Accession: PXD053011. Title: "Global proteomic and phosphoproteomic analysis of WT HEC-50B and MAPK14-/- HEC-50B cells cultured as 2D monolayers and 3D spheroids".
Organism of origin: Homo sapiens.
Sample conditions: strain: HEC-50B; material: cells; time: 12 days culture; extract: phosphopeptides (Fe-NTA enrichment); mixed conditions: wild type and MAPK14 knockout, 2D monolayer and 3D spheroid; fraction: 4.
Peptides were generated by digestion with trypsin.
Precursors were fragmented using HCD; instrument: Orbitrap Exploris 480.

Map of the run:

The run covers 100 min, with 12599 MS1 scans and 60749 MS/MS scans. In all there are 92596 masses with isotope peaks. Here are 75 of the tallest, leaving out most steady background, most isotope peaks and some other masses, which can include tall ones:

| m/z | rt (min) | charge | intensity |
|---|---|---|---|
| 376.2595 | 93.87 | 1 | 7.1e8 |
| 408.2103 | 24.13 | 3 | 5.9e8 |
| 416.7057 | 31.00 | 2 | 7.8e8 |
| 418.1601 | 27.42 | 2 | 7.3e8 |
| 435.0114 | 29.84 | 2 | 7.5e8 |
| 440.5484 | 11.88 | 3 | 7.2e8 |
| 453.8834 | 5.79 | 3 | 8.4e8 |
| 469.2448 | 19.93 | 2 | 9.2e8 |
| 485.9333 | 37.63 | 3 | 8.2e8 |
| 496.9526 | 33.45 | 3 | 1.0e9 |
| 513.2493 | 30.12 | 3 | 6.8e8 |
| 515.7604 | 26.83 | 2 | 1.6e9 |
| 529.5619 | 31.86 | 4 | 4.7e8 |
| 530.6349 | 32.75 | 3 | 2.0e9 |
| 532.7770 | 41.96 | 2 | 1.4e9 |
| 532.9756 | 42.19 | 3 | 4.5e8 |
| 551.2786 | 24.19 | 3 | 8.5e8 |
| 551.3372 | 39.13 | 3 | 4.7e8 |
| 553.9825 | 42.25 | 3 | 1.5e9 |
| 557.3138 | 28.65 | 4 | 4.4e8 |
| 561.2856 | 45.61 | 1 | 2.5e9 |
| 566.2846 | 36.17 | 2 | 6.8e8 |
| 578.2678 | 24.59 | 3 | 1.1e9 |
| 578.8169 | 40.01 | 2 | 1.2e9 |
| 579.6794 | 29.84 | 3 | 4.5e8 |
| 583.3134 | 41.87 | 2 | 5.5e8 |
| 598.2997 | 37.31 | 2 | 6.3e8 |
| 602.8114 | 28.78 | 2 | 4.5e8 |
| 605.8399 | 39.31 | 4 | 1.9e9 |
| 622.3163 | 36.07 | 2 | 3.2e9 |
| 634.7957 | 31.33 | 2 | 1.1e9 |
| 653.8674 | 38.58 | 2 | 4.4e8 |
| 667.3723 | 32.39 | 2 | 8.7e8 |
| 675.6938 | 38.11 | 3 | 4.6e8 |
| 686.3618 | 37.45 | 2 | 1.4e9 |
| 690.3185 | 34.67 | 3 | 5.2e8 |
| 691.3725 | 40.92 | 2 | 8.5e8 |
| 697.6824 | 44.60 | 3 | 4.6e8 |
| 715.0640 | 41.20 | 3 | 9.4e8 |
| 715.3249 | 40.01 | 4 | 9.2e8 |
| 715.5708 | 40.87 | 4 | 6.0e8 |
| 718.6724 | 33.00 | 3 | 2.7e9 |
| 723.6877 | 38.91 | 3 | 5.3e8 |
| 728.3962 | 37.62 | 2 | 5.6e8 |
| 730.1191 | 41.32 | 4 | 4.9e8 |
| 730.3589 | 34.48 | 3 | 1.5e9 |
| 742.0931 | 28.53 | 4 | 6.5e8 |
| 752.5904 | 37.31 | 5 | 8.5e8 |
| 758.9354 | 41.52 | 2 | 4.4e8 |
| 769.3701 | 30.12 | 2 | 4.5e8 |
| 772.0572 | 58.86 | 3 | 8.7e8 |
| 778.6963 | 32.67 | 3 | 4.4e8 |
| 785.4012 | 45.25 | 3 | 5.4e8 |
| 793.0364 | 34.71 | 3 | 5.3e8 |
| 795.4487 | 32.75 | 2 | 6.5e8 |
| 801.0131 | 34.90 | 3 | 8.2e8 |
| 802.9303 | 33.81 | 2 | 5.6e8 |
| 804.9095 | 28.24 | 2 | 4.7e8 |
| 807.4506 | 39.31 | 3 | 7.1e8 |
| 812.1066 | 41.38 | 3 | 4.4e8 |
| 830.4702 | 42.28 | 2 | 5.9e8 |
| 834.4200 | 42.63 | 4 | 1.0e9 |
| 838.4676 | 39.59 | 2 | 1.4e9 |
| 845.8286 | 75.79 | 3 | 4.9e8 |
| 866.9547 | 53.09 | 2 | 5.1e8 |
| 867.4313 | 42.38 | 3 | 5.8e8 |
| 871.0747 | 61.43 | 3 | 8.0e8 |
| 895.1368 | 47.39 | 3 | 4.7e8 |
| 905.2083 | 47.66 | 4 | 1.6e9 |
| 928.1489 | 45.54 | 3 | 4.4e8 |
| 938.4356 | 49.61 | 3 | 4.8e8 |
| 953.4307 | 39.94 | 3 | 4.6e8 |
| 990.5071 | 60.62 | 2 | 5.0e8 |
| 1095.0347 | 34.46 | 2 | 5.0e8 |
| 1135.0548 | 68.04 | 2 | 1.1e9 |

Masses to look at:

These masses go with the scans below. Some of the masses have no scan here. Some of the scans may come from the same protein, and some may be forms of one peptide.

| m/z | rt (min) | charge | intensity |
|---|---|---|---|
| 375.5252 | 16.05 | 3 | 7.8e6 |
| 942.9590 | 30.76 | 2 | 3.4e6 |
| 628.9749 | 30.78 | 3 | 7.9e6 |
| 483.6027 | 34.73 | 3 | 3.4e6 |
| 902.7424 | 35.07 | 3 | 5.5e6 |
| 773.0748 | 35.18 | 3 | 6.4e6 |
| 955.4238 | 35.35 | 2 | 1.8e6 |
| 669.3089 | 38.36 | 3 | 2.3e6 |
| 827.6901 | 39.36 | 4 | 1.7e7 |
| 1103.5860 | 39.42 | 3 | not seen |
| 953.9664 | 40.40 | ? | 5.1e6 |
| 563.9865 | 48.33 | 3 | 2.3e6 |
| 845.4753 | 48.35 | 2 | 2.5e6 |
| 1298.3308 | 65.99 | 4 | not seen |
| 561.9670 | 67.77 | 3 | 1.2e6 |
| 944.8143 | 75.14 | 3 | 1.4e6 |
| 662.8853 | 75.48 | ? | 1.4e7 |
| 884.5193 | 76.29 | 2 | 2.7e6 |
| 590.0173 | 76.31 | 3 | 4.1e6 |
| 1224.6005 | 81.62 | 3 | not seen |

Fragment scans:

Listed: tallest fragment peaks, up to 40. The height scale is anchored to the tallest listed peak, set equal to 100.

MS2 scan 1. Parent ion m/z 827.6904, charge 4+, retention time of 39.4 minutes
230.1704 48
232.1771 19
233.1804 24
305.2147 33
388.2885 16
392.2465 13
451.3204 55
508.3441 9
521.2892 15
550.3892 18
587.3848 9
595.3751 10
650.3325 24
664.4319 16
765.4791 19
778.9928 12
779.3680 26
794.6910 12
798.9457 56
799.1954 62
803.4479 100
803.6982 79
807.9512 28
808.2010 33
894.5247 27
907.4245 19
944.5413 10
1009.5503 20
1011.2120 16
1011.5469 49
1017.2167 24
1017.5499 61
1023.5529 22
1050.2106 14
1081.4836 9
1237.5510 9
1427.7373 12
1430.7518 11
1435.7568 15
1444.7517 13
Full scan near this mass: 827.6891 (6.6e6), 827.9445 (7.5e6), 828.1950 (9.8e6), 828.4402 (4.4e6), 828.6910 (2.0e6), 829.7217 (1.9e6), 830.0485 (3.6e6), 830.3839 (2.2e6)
Annotation: 451.3204 y1, 550.3892 y2, 664.4319 y3, 765.4791 y4, 894.5247 y5, 1009.5503 y6, 392.2465 b1, 521.2892 b2, 650.3325 b3, 779.3680 b4, 1237.5510 b9-H3PO4, 305.2147 whole tag
Peptide call: (+304.21)-SEEEQSSSS(+79.97)VK(+304.21)K(+304.21)DETNVK(+304.21)
Match confidence: very low, 35%
Not ruled out: (+304.21)-SEEEQSSS(+79.97)SVK(+304.21)K(+304.21)DETNVK(+304.21) (very low, 35%); (+304.21)-SEEEQSS(+79.97)SSVK(+304.21)K(+304.21)DETNVK(+304.21) (very low, 15%); (+304.21)-SEEEQS(+79.97)SSSVK(+304.21)K(+304.21)DETNVK(+304.21) (very low, 15%)
The doubt is over which residue is modified.

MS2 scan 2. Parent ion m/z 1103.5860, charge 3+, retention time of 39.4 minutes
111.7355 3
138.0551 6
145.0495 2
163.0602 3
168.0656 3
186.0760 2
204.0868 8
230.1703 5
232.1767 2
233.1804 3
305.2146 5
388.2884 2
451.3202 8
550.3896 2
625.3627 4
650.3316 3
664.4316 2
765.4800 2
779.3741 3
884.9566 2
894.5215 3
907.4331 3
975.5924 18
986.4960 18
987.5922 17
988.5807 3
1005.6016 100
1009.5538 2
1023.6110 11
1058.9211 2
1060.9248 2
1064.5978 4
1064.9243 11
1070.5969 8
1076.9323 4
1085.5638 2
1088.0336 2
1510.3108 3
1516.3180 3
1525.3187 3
Annotation: 451.3202 y1, 550.3896 y2, 664.4316 y3, 765.4800 y4, 894.5215 y5, 1009.5538 y6, 650.3316 b3, 779.3741 b4, 907.4331 b5, 884.9566 b11-H3PO4^2, 1070.5969 precursor-H3PO4^3, 305.2146 whole tag
Peptide call: (+304.21)-SEEEQS(+79.97)SSSVK(+304.21)K(+304.21)DETNVK(+304.21) isolated at M+1
Match confidence: very low, 30%
Not ruled out: (+304.21)-SEEEQSSSS(+79.97)VK(+304.21)K(+304.21)DETNVK(+304.21) isolated at M+1 (very low, 20%); (+304.21)-SEEEQSS(+79.97)SSVK(+304.21)K(+304.21)DETNVK(+304.21) isolated at M+1 (very low, 20%); (+304.21)-SEEEQSSS(+79.97)SVK(+304.21)K(+304.21)DETNVK(+304.21) isolated at M+1 (very low, 15%)
The doubt is over which residue is modified.

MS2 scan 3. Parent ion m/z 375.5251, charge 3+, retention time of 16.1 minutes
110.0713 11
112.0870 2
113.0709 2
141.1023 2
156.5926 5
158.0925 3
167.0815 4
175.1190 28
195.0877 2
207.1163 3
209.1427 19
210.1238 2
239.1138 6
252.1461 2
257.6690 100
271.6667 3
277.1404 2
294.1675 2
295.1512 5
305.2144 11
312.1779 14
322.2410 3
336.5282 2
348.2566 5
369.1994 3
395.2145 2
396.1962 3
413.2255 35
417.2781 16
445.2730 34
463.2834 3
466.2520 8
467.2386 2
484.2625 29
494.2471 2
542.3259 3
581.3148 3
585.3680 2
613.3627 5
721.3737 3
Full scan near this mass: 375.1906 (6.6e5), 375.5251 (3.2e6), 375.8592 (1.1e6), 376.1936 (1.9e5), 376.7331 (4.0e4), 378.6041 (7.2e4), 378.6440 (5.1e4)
Annotation: 175.1190 y1, 312.1779 y2, 156.5926 y2^2, 413.2255 y3, 207.1163 y3^2, 484.2625 y4, 581.3148 y5, 158.0925 y1-NH3, 294.1675 y2-H2O, 295.1512 y2-NH3, 395.2145 y3-H2O, 396.1962 y3-NH3, 466.2520 y4-H2O, 467.2386 y4-NH3, 445.2730 b2-H3PO4, 542.3259 b3-H3PO4, 613.3627 b4-H3PO4, 348.2566 a1, 239.1138 int. TH, 110.0713 immonium H, 112.0870 immonium R-NH3, 305.2144 whole tag
Peptide call: (+304.21)-AS(+79.97)PATHR isolated at M+1
Match confidence: high, 90%

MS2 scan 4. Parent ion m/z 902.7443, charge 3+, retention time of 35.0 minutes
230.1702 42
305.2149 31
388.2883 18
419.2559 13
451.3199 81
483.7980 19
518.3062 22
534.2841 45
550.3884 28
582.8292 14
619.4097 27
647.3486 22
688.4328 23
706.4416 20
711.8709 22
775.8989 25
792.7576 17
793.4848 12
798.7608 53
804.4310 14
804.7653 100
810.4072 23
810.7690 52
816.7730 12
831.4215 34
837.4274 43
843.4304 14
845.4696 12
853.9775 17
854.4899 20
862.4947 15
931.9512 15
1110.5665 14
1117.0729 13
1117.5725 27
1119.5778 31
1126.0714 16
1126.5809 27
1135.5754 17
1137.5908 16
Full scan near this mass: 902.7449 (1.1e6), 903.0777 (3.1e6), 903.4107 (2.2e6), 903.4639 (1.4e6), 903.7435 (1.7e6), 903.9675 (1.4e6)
Annotation: 451.3199 y1, 550.3884 y2, 419.2559 b1, 534.2841 b2, 483.7980 b3^2, 619.4097 y3-H3PO4, 706.4416 y4-H3PO4, 518.3062 b4-H3PO4^2, 582.8292 b5-H3PO4^2, 647.3486 b6-H3PO4^2, 711.8709 b7-H3PO4^2, 775.8989 b8-H3PO4^2, 305.2149 whole tag
Peptide call: (+304.21)-NDK(+304.21)S(+79.97)EEEQS(+79.97)SSS(+79.97)VK(+304.21)
Match confidence: moderate, 65%
Not ruled out: (+304.21)-NDK(+304.21)S(+79.97)EEEQSS(+79.97)SS(+79.97)VK(+304.21) (very low, 20%); (+304.21)-NDK(+304.21)S(+79.97)EEEQS(+79.97)SS(+79.97)SVK(+304.21) (very low, 5%)
The doubt is over which residue is modified.

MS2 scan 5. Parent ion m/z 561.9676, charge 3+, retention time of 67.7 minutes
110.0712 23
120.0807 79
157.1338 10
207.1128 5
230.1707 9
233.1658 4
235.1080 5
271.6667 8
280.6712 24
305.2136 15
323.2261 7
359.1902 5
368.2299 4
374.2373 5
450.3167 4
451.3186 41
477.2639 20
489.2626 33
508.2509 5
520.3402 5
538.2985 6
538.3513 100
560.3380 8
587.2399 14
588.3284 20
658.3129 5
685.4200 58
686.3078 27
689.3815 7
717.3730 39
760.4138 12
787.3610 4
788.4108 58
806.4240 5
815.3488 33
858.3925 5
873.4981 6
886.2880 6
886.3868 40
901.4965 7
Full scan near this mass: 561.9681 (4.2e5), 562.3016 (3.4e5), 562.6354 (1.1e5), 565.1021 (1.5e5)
Annotation: 451.3186 y1, 538.3513 y2, 685.4200 y3, 587.2399 b2, 686.3078 b3, 815.3488 b4, 886.3868 b5, 520.3402 y2-H2O, 489.2626 b2-H3PO4, 588.3284 b3-H3PO4, 717.3730 b4-H3PO4, 788.4108 b5-H3PO4, 901.4965 b6-H3PO4, 658.3129 a3, 858.3925 a5, 207.1128 int. FS-CO, 235.1080 int. FS, 120.0807 immonium F, 305.2136 whole tag
Peptide call: (+304.21)-S(+79.97)DVEAIFSK(+304.21)
Match confidence: very high, 98%

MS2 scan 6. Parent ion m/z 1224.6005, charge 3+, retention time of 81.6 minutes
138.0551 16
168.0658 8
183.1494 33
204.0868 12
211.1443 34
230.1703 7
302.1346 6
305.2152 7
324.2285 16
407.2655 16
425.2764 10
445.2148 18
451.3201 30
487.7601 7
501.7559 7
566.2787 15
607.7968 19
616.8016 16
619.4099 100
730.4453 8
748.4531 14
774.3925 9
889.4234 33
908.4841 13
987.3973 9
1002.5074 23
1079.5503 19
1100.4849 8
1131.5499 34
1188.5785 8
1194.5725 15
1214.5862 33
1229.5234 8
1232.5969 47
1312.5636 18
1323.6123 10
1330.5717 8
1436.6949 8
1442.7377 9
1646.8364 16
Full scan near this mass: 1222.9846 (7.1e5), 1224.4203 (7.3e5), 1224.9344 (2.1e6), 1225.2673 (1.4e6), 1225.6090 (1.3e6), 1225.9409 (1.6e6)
Annotation: 451.3201 y1, 619.4099 y3, 748.4531 y4, 908.4841 y5, 1079.5503 y7, 1194.5725 y8, 1323.6123 y9, 1436.6949 y10, 1646.8364 y12, 987.3973 b5, 1100.4849 b6, 1229.5234 b7, 1330.5717 b8, 730.4453 y4-H2O, 774.3925 b4-H3PO4, 889.4234 b5-H3PO4, 445.2148 b5-H3PO4^2, 1002.5074 b6-H3PO4, 501.7559 b6-H3PO4^2, 1131.5499 b7-H3PO4, 566.2787 b7-H3PO4^2, 1232.5969 b8-H3PO4, 1312.5636 b8-H2O, 616.8016 b8-H3PO4^2, 1442.7377 b10-H3PO4, 183.1494 int. PL-CO, 211.1443 int. PL, 302.1346 int. TEA, 324.2285 int. PLL, 425.2764 int. TPLL, 305.2152 whole tag
Peptide call: (+42.01)-S(+79.97)DK(+304.21)DDIETPLLTEAAPILEDGNC(+57.02)EPAK(+304.21)
Match confidence: very high, 99%

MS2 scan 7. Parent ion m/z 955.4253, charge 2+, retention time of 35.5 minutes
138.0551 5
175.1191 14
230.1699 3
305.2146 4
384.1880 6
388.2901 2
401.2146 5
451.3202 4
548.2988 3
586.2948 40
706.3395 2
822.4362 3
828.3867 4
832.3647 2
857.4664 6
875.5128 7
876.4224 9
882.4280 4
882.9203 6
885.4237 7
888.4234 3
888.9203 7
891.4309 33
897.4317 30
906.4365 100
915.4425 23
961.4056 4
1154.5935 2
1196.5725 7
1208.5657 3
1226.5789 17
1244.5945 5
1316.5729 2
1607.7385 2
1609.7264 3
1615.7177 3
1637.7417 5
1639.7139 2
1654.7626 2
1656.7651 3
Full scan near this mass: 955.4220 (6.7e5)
Annotation: 175.1191 y1, 401.2146 y3, 586.2948 y5, 832.3647 y7, 961.4056 y8, 384.1880 y3-NH3, 548.2988 b3-H3PO4, 1226.5789 b8-H3PO4, 706.3395 b10-H3PO4^2, 1637.7417 b12-H3PO4, 906.4365 precursor-H3PO4^2, 305.2146 whole tag
Peptide call: (+304.21)-S(+79.97)SSFREMDGQPER
Match confidence: low, 45%
Not ruled out: (+304.21)-SSS(+79.97)FREMDGQPER (very low, 25%); (+304.21)-SS(+79.97)SFREMDGQPER (very low, 25%)
The doubt is over which residue is modified.

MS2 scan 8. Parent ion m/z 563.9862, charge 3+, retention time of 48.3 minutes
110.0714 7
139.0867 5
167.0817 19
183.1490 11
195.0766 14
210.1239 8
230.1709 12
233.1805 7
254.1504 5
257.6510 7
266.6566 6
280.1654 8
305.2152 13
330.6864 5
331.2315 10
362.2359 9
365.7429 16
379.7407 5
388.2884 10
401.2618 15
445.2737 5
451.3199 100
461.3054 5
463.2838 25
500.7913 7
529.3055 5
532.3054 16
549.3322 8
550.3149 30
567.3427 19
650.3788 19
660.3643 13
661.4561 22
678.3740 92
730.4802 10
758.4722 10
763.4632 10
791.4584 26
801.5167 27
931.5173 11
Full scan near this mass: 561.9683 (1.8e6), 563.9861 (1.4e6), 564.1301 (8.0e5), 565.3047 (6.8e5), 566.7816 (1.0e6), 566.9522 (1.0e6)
Annotation: 451.3199 y1, 661.4561 y3, 331.2315 y3^2, 362.2359 b1, 463.2838 b2, 550.3149 b3, 678.3740 b4, 791.4584 b5, 730.4802 y4-H3PO4, 365.7429 y4-H3PO4^2, 801.5167 y5-H3PO4, 401.2618 y5-H3PO4^2, 445.2737 b2-H2O, 532.3054 b3-H2O, 660.3643 b4-H2O, 931.5173 b7-H3PO4, 650.3788 a4, 763.4632 a5, 305.2152 whole tag
Peptide call: (+304.21)-GTSQLAS(+79.97)PLK(+304.21)
Match confidence: very high, 99%

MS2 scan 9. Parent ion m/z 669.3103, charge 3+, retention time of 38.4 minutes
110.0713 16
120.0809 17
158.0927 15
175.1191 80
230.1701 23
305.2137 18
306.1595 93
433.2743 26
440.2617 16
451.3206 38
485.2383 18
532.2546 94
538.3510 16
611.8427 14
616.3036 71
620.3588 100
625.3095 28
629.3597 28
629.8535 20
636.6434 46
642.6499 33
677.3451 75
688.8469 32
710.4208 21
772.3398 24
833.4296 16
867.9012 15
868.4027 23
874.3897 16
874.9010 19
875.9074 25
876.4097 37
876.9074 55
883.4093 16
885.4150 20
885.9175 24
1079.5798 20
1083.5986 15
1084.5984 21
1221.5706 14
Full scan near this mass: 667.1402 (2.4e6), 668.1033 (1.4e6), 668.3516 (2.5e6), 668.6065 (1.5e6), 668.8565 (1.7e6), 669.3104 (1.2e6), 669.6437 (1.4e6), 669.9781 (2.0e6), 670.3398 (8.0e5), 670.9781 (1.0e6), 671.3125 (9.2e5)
Annotation: 175.1191 y1, 306.1595 y2, 532.2546 y4, 433.2743 b1, 677.3451 b3, 833.4296 b5, 158.0927 y1-NH3, 772.3398 y7-H3PO4, 616.3036 y11-H3PO4^2, 688.8469 b10-H3PO4^2, 636.6434 precursor-H3PO4^3, 120.0809 immonium F, 305.2137 whole tag
Peptide call: (+304.21)-QEDVGFRGNS(+79.97)PEMR
Match confidence: very high, 99%

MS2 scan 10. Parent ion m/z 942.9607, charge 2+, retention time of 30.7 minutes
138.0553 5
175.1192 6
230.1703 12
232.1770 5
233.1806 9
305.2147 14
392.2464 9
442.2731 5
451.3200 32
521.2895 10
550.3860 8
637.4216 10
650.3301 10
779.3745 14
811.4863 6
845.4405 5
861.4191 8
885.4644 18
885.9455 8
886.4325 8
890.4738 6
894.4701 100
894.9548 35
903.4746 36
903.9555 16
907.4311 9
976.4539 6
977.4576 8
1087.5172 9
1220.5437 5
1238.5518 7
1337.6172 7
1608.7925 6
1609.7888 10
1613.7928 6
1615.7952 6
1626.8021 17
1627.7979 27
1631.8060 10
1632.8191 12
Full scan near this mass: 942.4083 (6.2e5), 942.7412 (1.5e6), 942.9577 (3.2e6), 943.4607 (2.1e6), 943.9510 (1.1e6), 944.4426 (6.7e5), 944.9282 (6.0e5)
Annotation: 451.3200 y1, 550.3860 y2, 637.4216 y3, 811.4863 y5, 392.2464 b1, 521.2895 b2, 650.3301 b3, 779.3745 b4, 907.4311 b5, 976.4539 b6-H3PO4, 305.2147 whole tag, 977.4576 b6-H3PO4 13C
Peptide call: (+304.21)-SEEEQS(+79.97)SSSVK(+304.21)
Match confidence: high, 95%

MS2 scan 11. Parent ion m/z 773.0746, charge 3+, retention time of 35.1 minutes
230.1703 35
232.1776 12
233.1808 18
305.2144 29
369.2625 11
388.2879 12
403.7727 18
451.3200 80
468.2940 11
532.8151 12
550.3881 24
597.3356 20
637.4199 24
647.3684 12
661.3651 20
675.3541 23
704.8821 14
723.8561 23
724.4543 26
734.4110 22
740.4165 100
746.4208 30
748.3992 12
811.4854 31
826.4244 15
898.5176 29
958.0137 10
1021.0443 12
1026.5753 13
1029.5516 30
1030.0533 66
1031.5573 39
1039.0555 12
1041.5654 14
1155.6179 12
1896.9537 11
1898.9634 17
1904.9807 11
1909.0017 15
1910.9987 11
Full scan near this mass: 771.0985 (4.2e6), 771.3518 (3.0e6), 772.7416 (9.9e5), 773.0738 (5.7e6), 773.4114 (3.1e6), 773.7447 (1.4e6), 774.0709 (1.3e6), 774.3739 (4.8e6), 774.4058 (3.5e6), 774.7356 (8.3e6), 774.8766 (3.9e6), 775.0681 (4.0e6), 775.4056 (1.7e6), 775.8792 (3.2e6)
Compared with scan 10, this peptide measures about 432.30 Da heavier. Recurring here: scan 10's y1, y2, y3 and y5.
Annotation: 451.3200 y1, 550.3881 y2, 637.4199 y3, 724.4543 y4, 811.4854 y5, 898.5176 y6, 1026.5753 y7, 1155.6179 y8, 369.2625 b1^2, 403.7727 b2-H3PO4^2, 468.2940 b3-H3PO4^2, 532.8151 b4-H3PO4^2, 597.3356 b5-H3PO4^2, 661.3651 b6-H3PO4^2, 704.8821 b7-H3PO4^2, 748.3992 b8-H3PO4^2, 740.4165 precursor-H3PO4^3, 305.2144 whole tag
Peptide call: (+304.21)-K(+304.21)S(+79.97)EEEQSSSSVK(+304.21)
Match confidence: very high, 99%

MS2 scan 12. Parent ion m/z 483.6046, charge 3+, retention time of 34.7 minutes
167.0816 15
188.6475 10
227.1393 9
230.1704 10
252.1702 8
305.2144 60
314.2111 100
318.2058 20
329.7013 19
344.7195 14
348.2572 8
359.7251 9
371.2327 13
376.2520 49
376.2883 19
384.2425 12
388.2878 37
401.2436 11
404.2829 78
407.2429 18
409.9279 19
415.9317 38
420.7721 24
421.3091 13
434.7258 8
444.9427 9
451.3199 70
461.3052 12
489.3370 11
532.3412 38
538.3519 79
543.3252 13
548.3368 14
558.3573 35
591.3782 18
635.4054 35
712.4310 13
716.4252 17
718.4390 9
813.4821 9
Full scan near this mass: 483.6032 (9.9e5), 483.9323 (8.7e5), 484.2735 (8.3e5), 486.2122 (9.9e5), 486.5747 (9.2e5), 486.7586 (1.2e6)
Annotation: 451.3199 y1, 538.3519 y2, 635.4054 y3, 318.2058 y3^2, 404.2829 b1, 532.3412 b2, 718.4390 y4-H3PO4, 359.7251 y4-H3PO4^2, 716.4252 b4-H3PO4, 813.4821 b5-H3PO4, 376.2883 a1, 305.2144 whole tag
Peptide call: (+304.21)-VQTT(+79.97)PSK(+304.21)
Match confidence: moderate, 70%
Not ruled out: (+304.21)-VGSS(+79.97)VPSK(+304.21) (very low, 25%)
The fragments do not clearly separate these candidates.

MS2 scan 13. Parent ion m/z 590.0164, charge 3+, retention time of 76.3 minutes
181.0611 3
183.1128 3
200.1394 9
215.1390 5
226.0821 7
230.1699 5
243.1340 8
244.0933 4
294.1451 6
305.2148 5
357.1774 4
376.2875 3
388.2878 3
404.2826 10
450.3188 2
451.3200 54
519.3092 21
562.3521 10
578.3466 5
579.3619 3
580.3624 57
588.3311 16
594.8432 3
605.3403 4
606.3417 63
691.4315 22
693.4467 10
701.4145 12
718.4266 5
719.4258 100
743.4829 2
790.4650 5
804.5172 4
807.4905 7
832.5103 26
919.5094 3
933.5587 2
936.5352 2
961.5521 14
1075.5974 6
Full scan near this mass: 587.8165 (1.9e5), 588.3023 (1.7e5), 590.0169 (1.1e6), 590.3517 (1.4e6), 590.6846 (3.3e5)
Annotation: 451.3200 y1, 580.3624 y2, 693.4467 y3, 807.4905 y4, 936.5352 y5, 404.2826 b1, 519.3092 b2, 606.3417 b3, 719.4258 b4, 832.5103 b5, 961.5521 b6, 1075.5974 b7, 562.3521 y2-H2O, 790.4650 y4-NH3, 919.5094 y5-NH3, 588.3311 b3-H2O, 701.4145 b4-H2O, 376.2875 a1, 578.3466 a3, 691.4315 a4, 804.5172 a5, 933.5587 a6, 215.1390 int. LE-CO, 226.0821 int. EN-H2O, 243.1340 int. LE, 244.0933 int. EN, 357.1774 int. LEN, 305.2148 whole tag
Peptide call: (+304.21)-VDSLLENLEK(+304.21)
Match confidence: very high, 99%

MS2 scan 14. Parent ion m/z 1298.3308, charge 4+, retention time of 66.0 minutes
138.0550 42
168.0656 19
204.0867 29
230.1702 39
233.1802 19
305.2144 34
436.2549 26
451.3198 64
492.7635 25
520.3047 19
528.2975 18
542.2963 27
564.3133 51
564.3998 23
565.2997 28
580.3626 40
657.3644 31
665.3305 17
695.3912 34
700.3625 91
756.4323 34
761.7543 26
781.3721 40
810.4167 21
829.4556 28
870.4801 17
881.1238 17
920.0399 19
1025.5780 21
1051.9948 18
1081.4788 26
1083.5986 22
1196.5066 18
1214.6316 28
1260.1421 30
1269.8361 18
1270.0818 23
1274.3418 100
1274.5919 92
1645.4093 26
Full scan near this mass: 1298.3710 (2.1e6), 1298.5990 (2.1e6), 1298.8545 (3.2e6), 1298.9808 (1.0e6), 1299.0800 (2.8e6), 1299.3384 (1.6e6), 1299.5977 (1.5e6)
Annotation: 451.3198 y1, 580.3626 y2, 695.3912 y3, 810.4167 y4, 920.0399 y10^2, 436.2549 b1, 565.2997 b2, 781.3721 b4, 1081.4788 b8, 1196.5066 b9, 305.2144 whole tag
Peptide call: (+304.21)-MESEGGADDS(+79.97)AEEGDLLDDDDNEDRGDDQLELIK(+304.21)DDEK(+304.21)
Match confidence: high, 90%

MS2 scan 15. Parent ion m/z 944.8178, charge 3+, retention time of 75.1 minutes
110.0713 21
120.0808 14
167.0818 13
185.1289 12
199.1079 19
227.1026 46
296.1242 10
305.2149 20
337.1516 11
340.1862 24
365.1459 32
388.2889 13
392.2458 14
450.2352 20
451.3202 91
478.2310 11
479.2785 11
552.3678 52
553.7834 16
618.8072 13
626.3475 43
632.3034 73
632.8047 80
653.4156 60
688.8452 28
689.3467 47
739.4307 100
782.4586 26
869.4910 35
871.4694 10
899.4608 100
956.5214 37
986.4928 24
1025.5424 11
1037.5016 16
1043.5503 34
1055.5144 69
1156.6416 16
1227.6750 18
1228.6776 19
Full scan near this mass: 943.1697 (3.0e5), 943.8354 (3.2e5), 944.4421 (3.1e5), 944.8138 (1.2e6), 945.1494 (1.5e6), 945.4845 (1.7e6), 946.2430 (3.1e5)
Annotation: 451.3202 y1, 552.3678 y2, 653.4156 y3, 782.4586 y4, 869.4910 y5, 956.5214 y6, 1043.5503 y7, 1156.6416 y8, 1227.6750 y9, 392.2458 b1, 479.2785 b2, 626.3475 b3, 739.4307 b4, 899.4608 b5, 986.4928 b6, 1025.5424 y7-H2O, 1055.5144 b7-H3PO4, 871.4694 a5, 185.1289 int. IA, 199.1079 int. PE-CO, 227.1026 int. PE, 340.1862 int. PEL, 120.0808 immonium F, 305.2149 whole tag, 1228.6776 y9 13C
Peptide call: (+304.21)-SSFLC(+57.02)SS(+79.97)PELIALSSSETTK(+304.21)
Match confidence: very high, 98%

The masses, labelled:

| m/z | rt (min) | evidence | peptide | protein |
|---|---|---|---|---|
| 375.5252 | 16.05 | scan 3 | (+304.21)-AS(+79.97)PATHR isolated at M+1 | SRRM2 |
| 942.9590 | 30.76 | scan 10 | (+304.21)-SEEEQS(+79.97)SSSVK(+304.21) | HNRNPC |
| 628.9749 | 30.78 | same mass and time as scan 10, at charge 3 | (+304.21)-SEEEQS(+79.97)SSSVK(+304.21) | HNRNPC |
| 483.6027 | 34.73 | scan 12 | (+304.21)-VQTT(+79.97)PSK(+304.21) (uncertain) | CDC20, if the peptide is right |
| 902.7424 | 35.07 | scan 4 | (+304.21)-NDK(+304.21)S(+79.97)EEEQS(+79.97)SSS(+79.97)VK(+304.21) (site uncertain) | HNRNPC |
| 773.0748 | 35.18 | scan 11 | (+304.21)-K(+304.21)S(+79.97)EEEQSSSSVK(+304.21) | HNRNPC |
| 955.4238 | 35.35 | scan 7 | (+304.21)-S(+79.97)SSFREMDGQPER (site uncertain) | ABL1 |
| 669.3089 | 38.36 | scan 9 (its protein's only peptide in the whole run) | (+304.21)-QEDVGFRGNS(+79.97)PEMR | JCAD (rests on one peptide) |
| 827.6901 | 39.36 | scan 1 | (+304.21)-SEEEQSSSS(+79.97)VK(+304.21)K(+304.21)DETNVK(+304.21) (site uncertain) | HNRNPC |
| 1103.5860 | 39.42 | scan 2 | (+304.21)-SEEEQS(+79.97)SSSVK(+304.21)K(+304.21)DETNVK(+304.21) isolated at M+1 (site uncertain) | HNRNPC |
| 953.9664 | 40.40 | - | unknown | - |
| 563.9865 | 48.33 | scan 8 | (+304.21)-GTSQLAS(+79.97)PLK(+304.21) | PLCH1 |
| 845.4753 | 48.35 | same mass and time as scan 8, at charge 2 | (+304.21)-GTSQLAS(+79.97)PLK(+304.21) | PLCH1 |
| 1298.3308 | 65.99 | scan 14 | (+304.21)-MESEGGADDS(+79.97)AEEGDLLDDDDNEDRGDDQLELIK(+304.21)DDEK(+304.21) | HNRNPC |
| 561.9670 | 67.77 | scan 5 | (+304.21)-S(+79.97)DVEAIFSK(+304.21) | HNRNPC (or a close relative) |
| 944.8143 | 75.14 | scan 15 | (+304.21)-SSFLC(+57.02)SS(+79.97)PELIALSSSETTK(+304.21) | PLCH1 |
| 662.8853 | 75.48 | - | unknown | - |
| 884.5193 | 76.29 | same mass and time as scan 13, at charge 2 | (+304.21)-VDSLLENLEK(+304.21) | HNRNPC (or a close relative) |
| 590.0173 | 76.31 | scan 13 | (+304.21)-VDSLLENLEK(+304.21) | HNRNPC (or a close relative) |
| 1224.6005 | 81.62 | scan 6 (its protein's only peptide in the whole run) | (+42.01)-S(+79.97)DK(+304.21)DDIETPLLTEAAPILEDGNC(+57.02)EPAK(+304.21) | FAM114A2 (rests on one peptide) |

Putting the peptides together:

- Scans 1, 2, 4, 5, 10, 11, 13 and 14: 7 peptides of Heterogeneous nuclear ribonucleoproteins C1/C2 (HNRNPC, P07910). These scans cover residues 31-39, 207-216 and 230-288 of its 306 residues. 2 of the peptides could also come from a close relative.
- Scans 8 and 15: 2 peptides of 1-phosphatidylinositol 4,5-bisphosphate phosphodiesterase eta-1 (PLCH1, Q4KWH8). These scans cover residues 1249-1268 and 1380-1389 of its 1693 residues.